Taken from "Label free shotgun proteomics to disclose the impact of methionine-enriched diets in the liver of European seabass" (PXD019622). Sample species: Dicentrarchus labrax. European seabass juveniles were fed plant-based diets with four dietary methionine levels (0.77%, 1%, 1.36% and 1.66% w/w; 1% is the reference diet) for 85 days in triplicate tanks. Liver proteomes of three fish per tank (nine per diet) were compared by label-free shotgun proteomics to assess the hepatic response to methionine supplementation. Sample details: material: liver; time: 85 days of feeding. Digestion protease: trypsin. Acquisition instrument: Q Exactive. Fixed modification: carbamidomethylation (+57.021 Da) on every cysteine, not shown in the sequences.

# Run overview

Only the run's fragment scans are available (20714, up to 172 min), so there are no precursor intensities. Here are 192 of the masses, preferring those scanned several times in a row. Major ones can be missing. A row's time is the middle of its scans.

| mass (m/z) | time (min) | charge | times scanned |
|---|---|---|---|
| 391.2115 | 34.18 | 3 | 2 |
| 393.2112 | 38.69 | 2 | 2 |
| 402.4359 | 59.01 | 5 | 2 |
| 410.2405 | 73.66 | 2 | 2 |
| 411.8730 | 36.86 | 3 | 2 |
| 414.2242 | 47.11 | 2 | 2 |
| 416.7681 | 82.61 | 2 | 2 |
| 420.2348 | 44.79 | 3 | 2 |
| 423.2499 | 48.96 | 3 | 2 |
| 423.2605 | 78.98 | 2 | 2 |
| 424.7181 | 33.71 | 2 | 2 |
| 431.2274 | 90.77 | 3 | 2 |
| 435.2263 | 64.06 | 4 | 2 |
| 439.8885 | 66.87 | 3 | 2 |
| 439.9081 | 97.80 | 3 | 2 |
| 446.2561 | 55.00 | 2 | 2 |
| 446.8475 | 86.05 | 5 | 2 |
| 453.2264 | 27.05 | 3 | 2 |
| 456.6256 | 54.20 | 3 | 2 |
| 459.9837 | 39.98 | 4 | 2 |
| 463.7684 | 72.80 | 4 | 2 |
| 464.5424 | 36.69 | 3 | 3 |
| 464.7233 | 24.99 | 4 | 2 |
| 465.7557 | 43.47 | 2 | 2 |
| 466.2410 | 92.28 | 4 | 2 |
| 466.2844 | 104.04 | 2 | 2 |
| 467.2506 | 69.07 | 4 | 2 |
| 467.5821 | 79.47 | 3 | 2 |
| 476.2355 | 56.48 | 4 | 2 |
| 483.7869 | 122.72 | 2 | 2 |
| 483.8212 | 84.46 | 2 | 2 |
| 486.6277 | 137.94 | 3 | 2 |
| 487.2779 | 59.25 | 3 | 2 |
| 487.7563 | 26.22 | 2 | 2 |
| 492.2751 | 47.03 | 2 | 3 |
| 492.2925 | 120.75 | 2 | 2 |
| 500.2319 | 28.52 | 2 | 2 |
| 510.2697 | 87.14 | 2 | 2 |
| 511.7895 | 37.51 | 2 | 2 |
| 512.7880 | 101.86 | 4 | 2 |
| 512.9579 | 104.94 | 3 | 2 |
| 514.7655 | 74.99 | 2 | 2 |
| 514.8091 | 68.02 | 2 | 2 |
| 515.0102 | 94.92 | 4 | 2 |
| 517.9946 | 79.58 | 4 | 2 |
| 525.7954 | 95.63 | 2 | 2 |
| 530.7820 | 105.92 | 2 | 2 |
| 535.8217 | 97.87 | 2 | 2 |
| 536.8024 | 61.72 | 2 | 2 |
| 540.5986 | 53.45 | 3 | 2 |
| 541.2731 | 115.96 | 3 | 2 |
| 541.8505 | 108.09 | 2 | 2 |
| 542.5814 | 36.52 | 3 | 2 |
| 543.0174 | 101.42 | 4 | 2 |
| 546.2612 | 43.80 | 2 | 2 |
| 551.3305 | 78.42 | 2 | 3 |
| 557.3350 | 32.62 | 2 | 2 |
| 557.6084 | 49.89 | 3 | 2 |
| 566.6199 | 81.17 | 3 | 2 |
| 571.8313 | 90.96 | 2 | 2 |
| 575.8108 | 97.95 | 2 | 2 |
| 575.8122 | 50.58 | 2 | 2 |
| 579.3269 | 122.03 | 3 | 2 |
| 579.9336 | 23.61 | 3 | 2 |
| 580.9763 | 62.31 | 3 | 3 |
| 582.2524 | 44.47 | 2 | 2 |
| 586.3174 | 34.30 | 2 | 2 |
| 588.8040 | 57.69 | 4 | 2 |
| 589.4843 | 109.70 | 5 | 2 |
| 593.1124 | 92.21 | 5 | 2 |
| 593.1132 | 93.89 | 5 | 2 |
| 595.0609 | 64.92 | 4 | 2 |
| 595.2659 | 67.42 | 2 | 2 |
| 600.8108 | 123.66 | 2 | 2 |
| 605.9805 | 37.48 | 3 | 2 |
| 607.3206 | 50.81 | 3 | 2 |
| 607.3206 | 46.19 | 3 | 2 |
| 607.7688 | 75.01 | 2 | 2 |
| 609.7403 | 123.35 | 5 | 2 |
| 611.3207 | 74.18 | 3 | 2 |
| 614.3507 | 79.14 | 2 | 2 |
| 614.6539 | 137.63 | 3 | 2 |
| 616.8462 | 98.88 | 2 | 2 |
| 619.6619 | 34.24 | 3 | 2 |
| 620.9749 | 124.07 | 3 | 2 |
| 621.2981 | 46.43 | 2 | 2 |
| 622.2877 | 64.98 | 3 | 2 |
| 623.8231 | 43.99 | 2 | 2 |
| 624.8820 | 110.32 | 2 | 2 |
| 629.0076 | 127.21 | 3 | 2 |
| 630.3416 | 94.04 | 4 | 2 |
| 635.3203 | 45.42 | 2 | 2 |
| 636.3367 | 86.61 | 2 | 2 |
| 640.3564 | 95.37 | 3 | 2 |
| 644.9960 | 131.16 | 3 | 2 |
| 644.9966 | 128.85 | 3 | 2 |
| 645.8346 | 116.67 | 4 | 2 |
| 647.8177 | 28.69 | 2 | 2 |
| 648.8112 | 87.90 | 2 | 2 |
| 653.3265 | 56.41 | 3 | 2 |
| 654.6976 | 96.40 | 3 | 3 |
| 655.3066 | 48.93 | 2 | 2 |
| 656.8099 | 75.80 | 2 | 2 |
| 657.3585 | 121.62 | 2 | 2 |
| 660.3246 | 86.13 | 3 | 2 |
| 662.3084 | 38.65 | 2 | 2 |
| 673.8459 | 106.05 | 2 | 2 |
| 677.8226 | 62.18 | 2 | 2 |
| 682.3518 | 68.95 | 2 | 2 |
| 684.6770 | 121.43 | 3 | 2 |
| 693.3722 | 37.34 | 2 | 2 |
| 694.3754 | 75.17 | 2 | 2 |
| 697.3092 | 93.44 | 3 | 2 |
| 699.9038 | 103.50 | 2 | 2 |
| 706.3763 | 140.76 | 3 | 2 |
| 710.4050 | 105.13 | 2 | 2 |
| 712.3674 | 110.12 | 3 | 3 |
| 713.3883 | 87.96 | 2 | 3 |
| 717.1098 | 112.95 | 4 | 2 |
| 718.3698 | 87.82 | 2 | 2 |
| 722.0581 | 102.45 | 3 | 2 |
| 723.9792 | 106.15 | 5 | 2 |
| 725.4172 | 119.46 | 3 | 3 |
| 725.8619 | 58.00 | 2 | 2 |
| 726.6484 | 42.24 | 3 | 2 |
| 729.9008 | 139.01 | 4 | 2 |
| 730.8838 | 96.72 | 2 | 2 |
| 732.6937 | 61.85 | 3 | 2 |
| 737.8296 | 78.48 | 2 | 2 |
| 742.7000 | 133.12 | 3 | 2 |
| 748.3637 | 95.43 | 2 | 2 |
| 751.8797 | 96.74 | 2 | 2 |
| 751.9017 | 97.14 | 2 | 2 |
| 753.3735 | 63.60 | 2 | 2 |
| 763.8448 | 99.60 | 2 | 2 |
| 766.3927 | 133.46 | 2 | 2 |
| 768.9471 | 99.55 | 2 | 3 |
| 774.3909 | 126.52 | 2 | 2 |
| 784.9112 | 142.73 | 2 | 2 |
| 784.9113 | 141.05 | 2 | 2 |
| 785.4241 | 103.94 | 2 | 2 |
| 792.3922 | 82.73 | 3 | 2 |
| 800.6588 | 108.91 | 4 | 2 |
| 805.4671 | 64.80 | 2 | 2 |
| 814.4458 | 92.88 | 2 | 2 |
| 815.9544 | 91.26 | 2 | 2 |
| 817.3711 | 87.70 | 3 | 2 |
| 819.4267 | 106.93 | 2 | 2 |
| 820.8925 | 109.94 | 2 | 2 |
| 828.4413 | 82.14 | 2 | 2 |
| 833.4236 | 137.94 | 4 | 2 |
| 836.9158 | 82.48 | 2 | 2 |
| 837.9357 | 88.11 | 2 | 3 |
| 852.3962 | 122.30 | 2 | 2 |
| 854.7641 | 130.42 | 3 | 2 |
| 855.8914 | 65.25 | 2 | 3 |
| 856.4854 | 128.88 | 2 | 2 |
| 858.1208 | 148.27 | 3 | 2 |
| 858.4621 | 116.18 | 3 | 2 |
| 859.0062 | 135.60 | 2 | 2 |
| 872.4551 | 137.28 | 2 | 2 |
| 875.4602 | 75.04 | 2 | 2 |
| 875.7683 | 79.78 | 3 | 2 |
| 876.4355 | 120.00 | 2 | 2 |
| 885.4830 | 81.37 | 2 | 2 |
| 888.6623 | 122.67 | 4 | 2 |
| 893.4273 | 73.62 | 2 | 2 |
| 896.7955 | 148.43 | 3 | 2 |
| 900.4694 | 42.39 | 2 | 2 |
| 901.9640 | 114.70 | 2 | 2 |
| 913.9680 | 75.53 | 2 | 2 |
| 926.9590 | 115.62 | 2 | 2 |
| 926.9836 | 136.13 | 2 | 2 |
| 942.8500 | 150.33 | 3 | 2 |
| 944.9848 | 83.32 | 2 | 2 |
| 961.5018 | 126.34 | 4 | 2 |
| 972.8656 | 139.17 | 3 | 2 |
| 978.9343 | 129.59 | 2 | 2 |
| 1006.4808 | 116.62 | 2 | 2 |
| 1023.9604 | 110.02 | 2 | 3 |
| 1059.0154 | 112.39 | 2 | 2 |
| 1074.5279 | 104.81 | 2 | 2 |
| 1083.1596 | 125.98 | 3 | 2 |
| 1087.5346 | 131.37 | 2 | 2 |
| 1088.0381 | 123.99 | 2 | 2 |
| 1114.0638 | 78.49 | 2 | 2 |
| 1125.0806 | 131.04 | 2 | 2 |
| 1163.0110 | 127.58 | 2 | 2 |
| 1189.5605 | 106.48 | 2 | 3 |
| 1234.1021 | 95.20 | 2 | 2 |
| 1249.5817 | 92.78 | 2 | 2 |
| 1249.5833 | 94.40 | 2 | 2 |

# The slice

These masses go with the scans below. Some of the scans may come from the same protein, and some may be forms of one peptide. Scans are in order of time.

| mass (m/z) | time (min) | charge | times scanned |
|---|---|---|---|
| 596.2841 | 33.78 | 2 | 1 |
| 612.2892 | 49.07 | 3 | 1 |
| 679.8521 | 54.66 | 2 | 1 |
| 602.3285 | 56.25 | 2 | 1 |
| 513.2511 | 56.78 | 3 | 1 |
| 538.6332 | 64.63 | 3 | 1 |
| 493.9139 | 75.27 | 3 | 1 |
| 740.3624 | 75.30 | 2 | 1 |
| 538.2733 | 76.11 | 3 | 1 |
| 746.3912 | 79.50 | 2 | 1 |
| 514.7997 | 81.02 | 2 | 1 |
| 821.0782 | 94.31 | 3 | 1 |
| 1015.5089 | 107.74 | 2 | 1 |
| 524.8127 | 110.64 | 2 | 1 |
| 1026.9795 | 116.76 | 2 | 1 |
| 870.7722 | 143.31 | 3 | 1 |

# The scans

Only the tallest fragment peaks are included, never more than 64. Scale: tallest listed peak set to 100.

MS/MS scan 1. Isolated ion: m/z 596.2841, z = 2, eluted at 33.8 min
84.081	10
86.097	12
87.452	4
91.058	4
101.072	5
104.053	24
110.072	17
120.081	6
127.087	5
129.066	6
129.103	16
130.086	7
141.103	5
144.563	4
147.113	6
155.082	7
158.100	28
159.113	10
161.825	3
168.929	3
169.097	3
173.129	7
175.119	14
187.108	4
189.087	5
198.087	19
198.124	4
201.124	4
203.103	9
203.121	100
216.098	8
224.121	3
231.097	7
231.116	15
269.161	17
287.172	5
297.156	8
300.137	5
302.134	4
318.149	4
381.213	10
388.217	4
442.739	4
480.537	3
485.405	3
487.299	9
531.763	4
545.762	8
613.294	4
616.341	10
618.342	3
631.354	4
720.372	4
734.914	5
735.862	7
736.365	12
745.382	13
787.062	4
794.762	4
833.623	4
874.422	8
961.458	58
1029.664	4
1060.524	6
Top candidate: MVSEEEQALR
Confidence: probable
Next best: none found
Protein: Retinaldehyde binding protein 1b (rlbp1b, A0A8C4GFL1)
Assignments: 86.10: imm(L/I), 101.07: imm(Q), 104.05: imm(M), 159.11: internal VS-CO, 169.10: internal VS-H2O, 175.12: y1, 187.11: internal VS, 203.12: a2, 231.12: b2, 300.14: b3-H2O, 318.15: b3, 487.30: y4, 616.34: y5, 745.38: y6, 874.42: y7, 961.46: y8, 1060.52: y9

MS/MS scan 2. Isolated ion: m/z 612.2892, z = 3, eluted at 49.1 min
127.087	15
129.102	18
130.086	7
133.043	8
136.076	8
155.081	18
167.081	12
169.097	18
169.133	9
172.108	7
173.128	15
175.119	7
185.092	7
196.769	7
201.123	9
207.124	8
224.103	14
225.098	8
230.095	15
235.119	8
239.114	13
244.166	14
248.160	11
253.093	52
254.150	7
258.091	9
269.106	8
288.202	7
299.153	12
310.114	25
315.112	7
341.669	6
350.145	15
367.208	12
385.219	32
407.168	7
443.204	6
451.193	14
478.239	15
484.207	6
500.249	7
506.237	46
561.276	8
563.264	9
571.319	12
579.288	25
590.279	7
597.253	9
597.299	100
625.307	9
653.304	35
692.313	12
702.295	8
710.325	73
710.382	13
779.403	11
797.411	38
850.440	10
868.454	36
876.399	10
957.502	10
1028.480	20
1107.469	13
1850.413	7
Top candidate: DHGPVFGPCASLPDHTK
Confidence: confident
Next best: none found
Protein: Retinaldehyde binding protein 1b (rlbp1b, A0A8C4GFL1)
Assignments: 127.09: internal GP-CO, 129.10: y1-H2O, 130.09: y1-NH3, 133.04: imm(C(cam)), 155.08: internal GP, 173.13: internal SL-CO, 201.12: internal SL, 225.10: a2, 230.10: internal PC-CO, 239.11: internal HT, 248.16: y2, 253.09: b2, 254.15: internal GPV, 258.09: internal PC, 299.15: y5++, 310.11: b3, 315.11: internal GPC, 350.15: internal PDH, 367.21: y3-H2O, 385.22: y3, 407.17: b4, 451.19: internal PDHT, 478.24: a5, 484.21: b9++, 500.25: y4, 506.24: b5, 579.29: y5-H2O, 597.30: y5, 625.31: a6, 653.30: b6, 692.31: b7-H2O, 710.33: b7, 710.38: y6, 779.40: y7-H2O, 797.41: y7, 850.44: y8-H2O, 868.45: y8, 1028.48: y9, 1107.47: b11-H2O

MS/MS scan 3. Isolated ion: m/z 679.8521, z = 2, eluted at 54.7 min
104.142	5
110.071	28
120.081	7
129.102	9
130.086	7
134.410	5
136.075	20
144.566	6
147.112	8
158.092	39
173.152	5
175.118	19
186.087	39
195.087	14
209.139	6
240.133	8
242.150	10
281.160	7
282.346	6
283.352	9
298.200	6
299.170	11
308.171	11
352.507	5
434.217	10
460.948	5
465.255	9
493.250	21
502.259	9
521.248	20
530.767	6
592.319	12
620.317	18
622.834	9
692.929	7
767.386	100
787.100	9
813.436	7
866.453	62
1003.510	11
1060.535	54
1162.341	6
Top candidate: NALGHVFVSQMR
Confidence: confident
Next best: none found
Protein: Enoyl CoA hydratase domain containing 2 (echdc2, A0A8P4G9I0)
Assignments: 110.07: imm(H), 120.08: imm(F), 158.09: a2, 175.12: y1, 186.09: b2, 195.09: internal GH, 242.15: internal ALG, 281.16: b3-H2O, 299.17: b3, 308.17: internal LGH, 434.22: y3, 465.26: a5, 493.25: b5, 502.26: y8++, 521.25: y4, 530.77: y9++, 592.32: b6, 620.32: y5, 622.83: y11++, 767.39: y6, 866.45: y7, 1003.51: y8, 1060.54: y9

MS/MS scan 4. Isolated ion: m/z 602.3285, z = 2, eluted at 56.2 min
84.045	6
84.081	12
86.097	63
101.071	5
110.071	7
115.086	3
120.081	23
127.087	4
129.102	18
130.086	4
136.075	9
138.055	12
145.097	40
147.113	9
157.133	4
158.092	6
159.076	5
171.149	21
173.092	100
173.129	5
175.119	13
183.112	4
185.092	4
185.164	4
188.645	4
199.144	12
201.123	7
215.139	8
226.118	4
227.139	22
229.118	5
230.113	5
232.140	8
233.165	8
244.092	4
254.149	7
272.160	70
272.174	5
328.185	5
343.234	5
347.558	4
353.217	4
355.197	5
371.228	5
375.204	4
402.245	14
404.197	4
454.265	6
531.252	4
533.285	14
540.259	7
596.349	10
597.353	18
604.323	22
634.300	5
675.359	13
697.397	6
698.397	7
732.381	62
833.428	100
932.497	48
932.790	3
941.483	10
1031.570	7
Top candidate: SALEKAFQPGR
Confidence: possible
Next best: none found
Protein: leucine--tRNA ligase (lars2, A0A8C4GIP8), if the peptide is right
Assignments: 84.05: imm(E-H2O), 84.08: imm(K-NH3), 86.10: imm(L/I), 101.07: imm(Q), 120.08: imm(F), 158.09: y1-NH3, 159.08: b2, 175.12: y1, 232.14: y2, 254.15: b3-H2O, 272.16: b3, 353.22: internal LEK-H2O, 371.23: internal LEK, 604.32: y5, 675.36: y6, 932.50: y8

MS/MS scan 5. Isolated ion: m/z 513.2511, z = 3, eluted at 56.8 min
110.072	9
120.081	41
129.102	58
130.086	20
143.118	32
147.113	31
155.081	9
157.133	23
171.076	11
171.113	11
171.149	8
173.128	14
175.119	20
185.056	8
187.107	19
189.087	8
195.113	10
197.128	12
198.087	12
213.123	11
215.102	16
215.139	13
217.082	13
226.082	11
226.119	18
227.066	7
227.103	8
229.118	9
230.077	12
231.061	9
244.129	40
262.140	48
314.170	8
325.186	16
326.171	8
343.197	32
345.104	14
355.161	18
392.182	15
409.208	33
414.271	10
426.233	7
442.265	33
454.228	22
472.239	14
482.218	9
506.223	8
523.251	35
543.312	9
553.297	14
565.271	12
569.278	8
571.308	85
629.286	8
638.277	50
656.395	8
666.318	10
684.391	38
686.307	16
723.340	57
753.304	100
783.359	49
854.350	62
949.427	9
Top candidate: KDVVELTDDNFDK
Confidence: confident
Next best: none found
Protein: Protein disulfide-isomerase A6 (pdia6, A0A8P4GEN7)
Assignments: 120.08: imm(F), 129.10: y1-H2O, 130.09: y1-NH3, 147.11: y1, 187.11: internal DV-CO, 189.09: internal TD-CO, 197.13: internal LT-H2O, 213.12: b4-NH3++, 215.10: internal DV, 215.14: internal LT, 217.08: internal TD, 226.12: b2-H2O, 227.10: b2-NH3, 229.12: internal VE, 230.08: internal DN, 231.06: internal DD, 244.13: b2, 262.14: y2, 314.17: internal DVV, 325.19: b3-H2O, 326.17: b3-NH3, 343.20: b3, 345.10: internal DDN, 392.18: y3-NH3, 409.21: y3, 414.27: a4, 442.27: b4, 506.22: y4-NH3, 523.25: y4, 543.31: a5, 553.30: b5-H2O, 565.27: b10++, 571.31: b5, 638.28: y5, 656.40: a6, 684.39: b6, 753.30: y6, 854.35: y7, 949.43: y8-H2O

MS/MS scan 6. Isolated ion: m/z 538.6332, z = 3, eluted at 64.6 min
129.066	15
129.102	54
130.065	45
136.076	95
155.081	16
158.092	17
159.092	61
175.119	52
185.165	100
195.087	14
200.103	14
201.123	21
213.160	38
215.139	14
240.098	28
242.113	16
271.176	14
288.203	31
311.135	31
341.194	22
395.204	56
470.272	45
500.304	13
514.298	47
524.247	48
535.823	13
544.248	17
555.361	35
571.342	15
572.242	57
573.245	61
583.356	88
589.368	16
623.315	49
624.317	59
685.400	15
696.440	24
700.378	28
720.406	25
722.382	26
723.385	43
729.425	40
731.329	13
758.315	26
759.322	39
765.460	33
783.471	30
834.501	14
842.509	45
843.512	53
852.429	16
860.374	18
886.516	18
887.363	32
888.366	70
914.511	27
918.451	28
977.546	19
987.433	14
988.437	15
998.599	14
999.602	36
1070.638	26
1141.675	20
Top candidate: RIEAIISMYPVGHK
Confidence: probable
Next best: none found
Protein: NADH dehydrogenase [ubiquinone] flavoprotein 2, mitochondrial (A0A8P4GJ40)
Assignments: 129.10: y1-H2O, 136.08: imm(Y), 341.19: y3, 470.27: b4, 555.36: a5, 583.36: b5, 696.44: b6, 700.38: y6, 765.46: b7-H2O, 783.47: b7, 886.52: a8, 914.51: b8, 918.45: y8
Another precursor seems to contribute: VLEQAAGVLSKPELR, charge 3, m/z 537.31; its peaks: 175.12: y1, 213.16: b2, 288.20: y2, 514.30: y4, 729.43: y6, 842.51: y7, 998.60: y9

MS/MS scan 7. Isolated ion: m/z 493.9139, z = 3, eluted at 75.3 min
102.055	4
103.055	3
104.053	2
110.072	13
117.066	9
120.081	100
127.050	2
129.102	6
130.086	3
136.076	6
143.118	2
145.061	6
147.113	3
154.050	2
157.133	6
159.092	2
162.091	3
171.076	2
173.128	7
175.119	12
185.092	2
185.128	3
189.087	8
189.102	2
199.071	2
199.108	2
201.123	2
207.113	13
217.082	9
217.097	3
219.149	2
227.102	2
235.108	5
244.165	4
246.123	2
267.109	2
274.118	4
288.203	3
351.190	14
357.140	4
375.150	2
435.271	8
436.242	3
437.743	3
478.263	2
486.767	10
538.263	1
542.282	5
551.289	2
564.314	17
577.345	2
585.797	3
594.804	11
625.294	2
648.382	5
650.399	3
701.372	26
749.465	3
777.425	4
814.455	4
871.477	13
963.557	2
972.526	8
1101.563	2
Top candidate: GSFSETGIHEFLR
Confidence: confident
Next best: none found
Protein: Protein disulfide-isomerase A6 (pdia6, A0A8P4GEN7)
Assignments: 102.06: imm(E), 110.07: imm(H), 117.07: a2, 120.08: imm(F), 127.05: b2-H2O, 145.06: b2, 175.12: y1, 189.09: internal SE-CO, 199.07: internal SE-H2O, 207.11: internal SF-CO, 217.08: internal SE, 217.10: internal SF-H2O, 235.11: internal SF, 267.11: internal HE, 274.12: b3-H2O, 288.20: y2, 351.19: y5++, 375.15: internal SETG, 435.27: y3, 436.24: y7++, 486.77: y8++, 542.28: y9-H2O++, 551.29: y9++, 564.31: y4, 585.80: y10-H2O++, 594.80: y10++, 701.37: y5, 814.46: y6, 871.48: y7, 972.53: y8, 1101.56: y9

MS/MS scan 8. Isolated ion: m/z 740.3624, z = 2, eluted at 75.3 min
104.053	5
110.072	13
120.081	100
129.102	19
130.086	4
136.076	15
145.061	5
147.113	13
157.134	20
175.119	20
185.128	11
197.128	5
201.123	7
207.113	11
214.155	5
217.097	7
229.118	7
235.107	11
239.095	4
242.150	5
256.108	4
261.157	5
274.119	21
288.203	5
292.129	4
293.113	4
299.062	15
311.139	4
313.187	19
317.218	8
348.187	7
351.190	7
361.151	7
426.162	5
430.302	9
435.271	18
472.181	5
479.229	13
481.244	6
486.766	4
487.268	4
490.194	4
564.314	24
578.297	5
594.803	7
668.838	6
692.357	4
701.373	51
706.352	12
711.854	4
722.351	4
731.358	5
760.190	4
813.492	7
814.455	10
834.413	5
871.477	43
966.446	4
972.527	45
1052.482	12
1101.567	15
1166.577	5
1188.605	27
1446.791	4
The same neutral mass as scan 7, in a different charge state and at about the same time. Shared peaks include that scan's y4, y5, y6, y7, y8, y8++, y9 and y10++.
Top candidate: GSFSETGIHEFLR
Confidence: confident
Next best: none found
Protein: Protein disulfide-isomerase A6 (pdia6, A0A8P4GEN7)
Assignments: 110.07: imm(H), 120.08: imm(F), 145.06: b2, 175.12: y1, 207.11: internal SF-CO, 217.10: internal SF-H2O, 235.11: internal SF, 274.12: b3-H2O, 288.20: y2, 292.13: b3, 361.15: b4-H2O, 435.27: y3, 486.77: y8++, 487.27: y8++ isotope, 490.19: b5-H2O, 564.31: y4, 594.80: y10++, 701.37: y5, 711.85: y12++, 731.36: precursor-H2O++, 814.46: y6, 871.48: y7, 972.53: y8, 1101.57: y9, 1188.61: y10

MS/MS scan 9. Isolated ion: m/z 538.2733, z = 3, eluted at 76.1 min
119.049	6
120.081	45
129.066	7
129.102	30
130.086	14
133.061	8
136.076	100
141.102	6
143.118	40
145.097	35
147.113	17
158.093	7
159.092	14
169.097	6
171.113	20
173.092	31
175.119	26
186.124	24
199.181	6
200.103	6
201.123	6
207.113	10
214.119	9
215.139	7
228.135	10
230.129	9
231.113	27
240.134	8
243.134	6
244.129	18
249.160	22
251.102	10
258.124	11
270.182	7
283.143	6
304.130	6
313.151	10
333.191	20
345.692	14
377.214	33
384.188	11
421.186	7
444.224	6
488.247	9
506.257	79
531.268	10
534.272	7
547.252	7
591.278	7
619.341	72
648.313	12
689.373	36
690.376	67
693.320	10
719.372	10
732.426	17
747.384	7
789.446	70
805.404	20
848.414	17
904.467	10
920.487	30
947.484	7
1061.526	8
Top candidate: TAAYSAQMGLIETTR
Confidence: confident
Next best: none found
Protein: Enoyl CoA hydratase domain containing 2 (echdc2, A0A8P4G9I0)
Assignments: 136.08: imm(Y), 143.12: internal GL-CO, 145.10: a2, 158.09: y1-NH3, 171.11: internal GL, 173.09: b2, 175.12: y1, 200.10: internal AQ, 215.14: internal IE-CO, 243.13: internal IE, 244.13: b3, 251.10: internal YS, 377.21: y3, 488.25: y4-H2O, 506.26: y4, 547.25: b6-H2O, 619.34: y5, 693.32: b7, 732.43: y6, 789.45: y7, 920.49: y8

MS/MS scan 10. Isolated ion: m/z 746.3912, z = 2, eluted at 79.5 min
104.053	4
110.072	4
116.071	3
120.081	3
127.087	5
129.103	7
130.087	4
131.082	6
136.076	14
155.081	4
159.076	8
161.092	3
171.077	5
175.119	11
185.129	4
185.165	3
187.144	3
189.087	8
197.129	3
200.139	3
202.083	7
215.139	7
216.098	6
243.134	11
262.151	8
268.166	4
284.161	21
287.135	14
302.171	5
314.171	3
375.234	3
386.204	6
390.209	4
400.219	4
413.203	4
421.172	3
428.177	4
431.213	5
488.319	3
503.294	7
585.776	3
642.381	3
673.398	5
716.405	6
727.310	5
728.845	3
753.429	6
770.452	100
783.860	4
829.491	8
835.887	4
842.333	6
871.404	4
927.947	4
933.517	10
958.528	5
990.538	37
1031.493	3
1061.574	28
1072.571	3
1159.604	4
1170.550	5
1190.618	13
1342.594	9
Top candidate: STIEAGYPGILQSR
Confidence: confident
Next best: none found
Protein: Retinaldehyde binding protein 1b (rlbp1b, A0A8C4GFL1)
Assignments: 127.09: internal PG-CO, 136.08: imm(Y), 155.08: internal PG, 161.09: a2, 171.08: b2-H2O, 175.12: y1, 187.14: internal TI-CO, 189.09: b2, 197.13: internal TI-H2O, 215.14: internal TI, 216.10: internal QS, 243.13: internal IE, 262.15: y2, 268.17: internal PGI, 284.16: b3-H2O, 302.17: b3, 314.17: internal IEA, 390.21: y3, 413.20: b4-H2O, 421.17: internal EAGY, 431.21: b4, 503.29: y4, 673.40: y6, 753.43: y7-NH3, 770.45: y7, 933.52: y8, 990.54: y9, 1061.57: y10, 1190.62: y11

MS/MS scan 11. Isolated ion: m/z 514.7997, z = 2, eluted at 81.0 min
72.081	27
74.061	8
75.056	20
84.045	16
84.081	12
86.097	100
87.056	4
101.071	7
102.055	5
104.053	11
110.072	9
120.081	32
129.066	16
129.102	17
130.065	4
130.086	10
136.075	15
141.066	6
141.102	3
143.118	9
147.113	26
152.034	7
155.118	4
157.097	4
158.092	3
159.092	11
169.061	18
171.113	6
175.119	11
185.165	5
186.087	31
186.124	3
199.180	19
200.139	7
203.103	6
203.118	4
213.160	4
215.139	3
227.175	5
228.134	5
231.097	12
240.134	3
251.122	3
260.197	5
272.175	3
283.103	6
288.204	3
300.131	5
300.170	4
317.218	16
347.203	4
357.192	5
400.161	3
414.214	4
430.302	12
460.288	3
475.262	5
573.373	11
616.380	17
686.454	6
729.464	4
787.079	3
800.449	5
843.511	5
Top candidate: GQNLWIGIK
Confidence: confident
Next best: none found
Protein: Vesicle-fusing ATPase (A0A8C4I641)
Assignments: 84.05: imm(Q-NH3), 84.08: imm(K-NH3), 86.10: imm(L/I), 87.06: imm(N), 101.07: imm(Q), 129.10: y1-H2O, 130.09: y1-NH3, 143.12: internal IG-CO, 147.11: y1, 158.09: a2, 159.09: imm(W), 169.06: b2-NH3, 171.11: internal IG, 186.09: b2, 200.14: internal NL-CO, 228.13: internal NL, 260.20: y2, 272.18: internal LW-CO, 283.10: b3-NH3, 300.13: b3, 300.17: internal LW, 317.22: y3, 357.19: internal WIG, 414.21: internal NLW, 430.30: y4, 616.38: y5, 729.46: y6, 843.51: y7

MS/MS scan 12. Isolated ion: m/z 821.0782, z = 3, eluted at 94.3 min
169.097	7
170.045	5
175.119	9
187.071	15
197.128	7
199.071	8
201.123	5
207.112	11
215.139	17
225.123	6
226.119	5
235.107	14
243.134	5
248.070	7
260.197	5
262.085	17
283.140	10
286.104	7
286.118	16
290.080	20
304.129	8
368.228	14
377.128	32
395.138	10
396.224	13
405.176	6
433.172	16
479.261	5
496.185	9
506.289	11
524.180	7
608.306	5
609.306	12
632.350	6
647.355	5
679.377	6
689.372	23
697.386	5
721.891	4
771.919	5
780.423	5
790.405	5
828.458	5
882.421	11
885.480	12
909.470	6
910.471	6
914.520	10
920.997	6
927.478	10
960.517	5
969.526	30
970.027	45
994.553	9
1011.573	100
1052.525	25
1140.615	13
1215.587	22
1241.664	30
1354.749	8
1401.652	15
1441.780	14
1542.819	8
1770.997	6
Top candidate: FSCEPAGGLTSLTEPPKGPGFGVR
Confidence: confident
Next best: none found
Protein: NADH dehydrogenase [ubiquinone] flavoprotein 2, mitochondrial (A0A8P4GJ40)
Assignments: 169.10: internal PA, 175.12: y1, 197.13: internal LT-H2O, 201.12: internal SL, 207.11: a2, 215.14: internal LT, 226.12: internal PAG, 235.11: b2, 248.07: internal SC, 262.09: internal CE-CO, 283.14: internal PAGG, 290.08: internal CE, 377.13: b3-H2O, 395.14: b3, 396.22: internal PAGGL, 496.19: a4, 506.29: y10++, 524.18: b4, 632.35: y6, 689.37: y7, 771.92: y15++, 828.46: y16++, 885.48: y18++, 914.52: y9, 921.00: y19++, 960.52: y20-H2O++, 969.53: y20++, 970.03: y20++ isotope, 994.55: y10-NH3, 1011.57: y10, 1140.62: y11, 1241.66: y12, 1354.75: y13, 1441.78: y14, 1542.82: y15

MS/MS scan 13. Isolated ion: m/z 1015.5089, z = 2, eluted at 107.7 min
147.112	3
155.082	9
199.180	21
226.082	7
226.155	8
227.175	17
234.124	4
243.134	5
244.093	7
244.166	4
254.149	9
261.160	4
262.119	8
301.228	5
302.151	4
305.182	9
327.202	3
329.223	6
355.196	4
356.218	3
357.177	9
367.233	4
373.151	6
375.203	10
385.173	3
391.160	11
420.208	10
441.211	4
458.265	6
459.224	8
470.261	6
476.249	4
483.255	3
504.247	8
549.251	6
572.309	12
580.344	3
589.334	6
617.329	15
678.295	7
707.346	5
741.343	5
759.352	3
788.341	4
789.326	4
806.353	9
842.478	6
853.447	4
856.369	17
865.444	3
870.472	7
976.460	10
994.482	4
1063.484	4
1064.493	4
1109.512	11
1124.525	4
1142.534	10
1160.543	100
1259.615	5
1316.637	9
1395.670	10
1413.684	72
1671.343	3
Top candidate: LLENFPGVPSGIQEEN(+0.98)GTK
Confidence: confident
Next best: none found
Protein: dihydrofolate reductase (LOC127353088, A0A8C4I103)
Assignments: 147.11: y1, 155.08: internal PG, 199.18: a2, 226.08: internal EN-H2O, 227.18: b2, 234.12: internal NF-CO, 243.13: internal LE, 244.09: internal EN, 254.15: internal PGV, 262.12: internal NF, 302.15: internal FPG, 305.18: y3, 355.20: internal PSGI, 356.22: b3, 357.18: internal LEN, 373.15: internal ENF-H2O, 391.16: internal ENF, 420.21: y4, 470.26: b4, 483.26: internal PSGIQ, 504.25: internal LENF, 549.25: y5, 589.33: a5, 617.33: b5, 678.30: y6, 707.35: y14++, 788.34: y7-H2O, 789.33: y7-NH3, 806.35: y7, 842.48: a8, 853.45: b8-NH3, 870.47: b8, 976.46: y9, 1063.48: y10, 1064.49: y10 isotope, 1142.53: y11-H2O, 1160.54: y11, 1259.62: y12, 1316.64: y13, 1395.67: y14-H2O, 1413.68: y14

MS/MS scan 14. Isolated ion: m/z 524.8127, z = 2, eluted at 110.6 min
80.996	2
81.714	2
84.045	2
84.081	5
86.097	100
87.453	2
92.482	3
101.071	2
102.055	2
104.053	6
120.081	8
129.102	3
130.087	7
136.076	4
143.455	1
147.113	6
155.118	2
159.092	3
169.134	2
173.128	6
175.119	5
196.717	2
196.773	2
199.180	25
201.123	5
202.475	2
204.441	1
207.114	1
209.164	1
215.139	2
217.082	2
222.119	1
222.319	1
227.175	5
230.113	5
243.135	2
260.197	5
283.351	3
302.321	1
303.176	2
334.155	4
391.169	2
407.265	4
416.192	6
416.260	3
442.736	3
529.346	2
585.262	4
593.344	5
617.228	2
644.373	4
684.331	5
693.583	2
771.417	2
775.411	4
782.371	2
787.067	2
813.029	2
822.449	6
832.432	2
Top candidate: LLTQWFIK
Confidence: confident
Next best: none found
Protein: leucine--tRNA ligase (lars2, A0A8C4GIP8)
Assignments: 84.05: imm(Q-NH3), 84.08: imm(K-NH3), 86.10: imm(L/I), 101.07: imm(Q), 120.08: imm(F), 129.10: y1-H2O, 130.09: y1-NH3, 147.11: y1, 159.09: imm(W), 199.18: a2, 209.16: b2-H2O, 215.14: internal LT, 227.18: b2, 230.11: internal TQ, 260.20: y2, 334.16: internal WF, 407.27: y3, 416.19: internal TQW, 593.34: y4, 771.42: b6-H2O, 822.45: y6

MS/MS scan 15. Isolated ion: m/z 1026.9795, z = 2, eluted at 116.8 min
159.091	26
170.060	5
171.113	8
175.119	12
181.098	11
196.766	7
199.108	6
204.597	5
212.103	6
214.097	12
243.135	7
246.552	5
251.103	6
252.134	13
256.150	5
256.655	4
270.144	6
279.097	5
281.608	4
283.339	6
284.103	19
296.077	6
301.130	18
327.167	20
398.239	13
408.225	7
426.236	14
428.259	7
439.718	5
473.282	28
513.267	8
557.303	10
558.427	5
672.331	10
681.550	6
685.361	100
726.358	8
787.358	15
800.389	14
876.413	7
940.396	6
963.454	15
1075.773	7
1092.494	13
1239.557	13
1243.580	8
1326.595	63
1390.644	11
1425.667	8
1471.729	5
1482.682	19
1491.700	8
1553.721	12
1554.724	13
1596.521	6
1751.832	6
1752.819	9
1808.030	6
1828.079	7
Top candidate: not identified

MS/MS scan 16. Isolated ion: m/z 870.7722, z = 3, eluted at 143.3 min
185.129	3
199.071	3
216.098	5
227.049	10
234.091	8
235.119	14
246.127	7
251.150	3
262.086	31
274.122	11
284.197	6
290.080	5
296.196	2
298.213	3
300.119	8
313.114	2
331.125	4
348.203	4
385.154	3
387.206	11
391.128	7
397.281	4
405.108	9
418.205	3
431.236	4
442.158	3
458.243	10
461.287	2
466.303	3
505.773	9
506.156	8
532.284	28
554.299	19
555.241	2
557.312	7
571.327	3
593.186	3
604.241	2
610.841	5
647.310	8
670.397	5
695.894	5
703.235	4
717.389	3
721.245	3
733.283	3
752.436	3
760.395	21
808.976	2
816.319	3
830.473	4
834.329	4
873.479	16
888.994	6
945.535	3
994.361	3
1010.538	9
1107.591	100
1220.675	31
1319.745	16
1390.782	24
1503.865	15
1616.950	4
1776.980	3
Top candidate: TCEDSQLCIIAVLPHILDTGAAGR
Confidence: confident
Next best: none found
Protein: Protein disulfide-isomerase A6 (pdia6, A0A8P4GEN7)
Assignments: 185.13: internal IA, 216.10: internal SQ, 234.09: a2, 235.12: internal PH, 246.13: internal LC-CO, 251.15: internal HI, 262.09: b2, 274.12: internal LC, 284.20: internal IAV, 290.08: internal CE, 298.21: internal IIA, 313.11: internal DSQ-H2O, 331.13: internal DSQ, 348.20: internal LPH, 387.21: internal LCI, 391.13: b3, 397.28: internal IIAV, 405.11: internal CED, 431.24: y5, 458.24: internal CIIA, 461.29: internal LPHI, 505.77: y10++, 506.16: b4, 532.28: y6, 554.30: y11++, 593.19: b5, 610.84: y12++, 647.31: y7, 695.89: y14++, 703.24: b6-H2O, 721.25: b6, 752.44: y15++, 760.40: y8, 808.98: y16++, 816.32: b7-H2O, 834.33: b7, 873.48: y9, 888.99: y17++, 945.54: y18++, 994.36: b8, 1010.54: y10, 1107.59: y11, 1220.68: y12, 1319.75: y13, 1390.78: y14, 1503.87: y15, 1616.95: y16, 1776.98: y17

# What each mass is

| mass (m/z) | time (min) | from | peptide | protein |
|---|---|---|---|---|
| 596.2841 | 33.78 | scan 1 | MVSEEEQALR | rlbp1b |
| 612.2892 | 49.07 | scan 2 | DHGPVFGPCASLPDHTK | rlbp1b |
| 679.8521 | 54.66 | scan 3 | NALGHVFVSQMR | echdc2 |
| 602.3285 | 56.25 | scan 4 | SALEKAFQPGR (uncertain) | lars2, if the peptide is right |
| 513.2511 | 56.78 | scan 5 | KDVVELTDDNFDK | pdia6 |
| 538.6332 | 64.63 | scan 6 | RIEAIISMYPVGHK | NADH dehydrogenase [ubiquinone] flavoprotein 2, mitochondrial (A0A8P4GJ40) |
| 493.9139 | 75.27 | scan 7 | GSFSETGIHEFLR | pdia6 |
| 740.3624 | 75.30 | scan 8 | GSFSETGIHEFLR | pdia6 |
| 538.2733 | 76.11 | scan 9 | TAAYSAQMGLIETTR | echdc2 |
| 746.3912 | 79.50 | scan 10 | STIEAGYPGILQSR | rlbp1b |
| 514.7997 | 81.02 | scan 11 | GQNLWIGIK | Vesicle-fusing ATPase (A0A8C4I641) |
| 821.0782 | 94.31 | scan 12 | FSCEPAGGLTSLTEPPKGPGFGVR | NADH dehydrogenase [ubiquinone] flavoprotein 2, mitochondrial (A0A8P4GJ40) |
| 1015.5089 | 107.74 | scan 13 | LLENFPGVPSGIQEEN(+0.98)GTK | dihydrofolate reductase (A0A8C4I103) |
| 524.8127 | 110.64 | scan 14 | LLTQWFIK | lars2 |
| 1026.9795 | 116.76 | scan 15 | unknown | - |
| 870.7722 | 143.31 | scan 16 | TCEDSQLCIIAVLPHILDTGAAGR | pdia6 |

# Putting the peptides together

- Scans 1, 2 and 10: 3 peptides of Retinaldehyde binding protein 1b (rlbp1b, A0A8C4GFL1). These scans cover residues 10-19, 29-45 and 138-151 of its 311 residues.
- Scans 3 and 9: 2 peptides of Enoyl CoA hydratase domain containing 2 (echdc2, A0A8P4G9I0). These scans cover residues 94-105 and 191-205 of its 332 residues.
- Scans 5, 7, 8 and 16: 3 peptides of Protein disulfide-isomerase A6 (pdia6, A0A8P4GEN7). These scans cover residues 169-181, 299-322 and 383-395 of its 450 residues.
- Scans 6 and 12: 2 peptides of NADH dehydrogenase [ubiquinone] flavoprotein 2, mitochondrial (A0A8P4GJ40). These scans cover residues 44-57 and 205-228 of its 231 residues.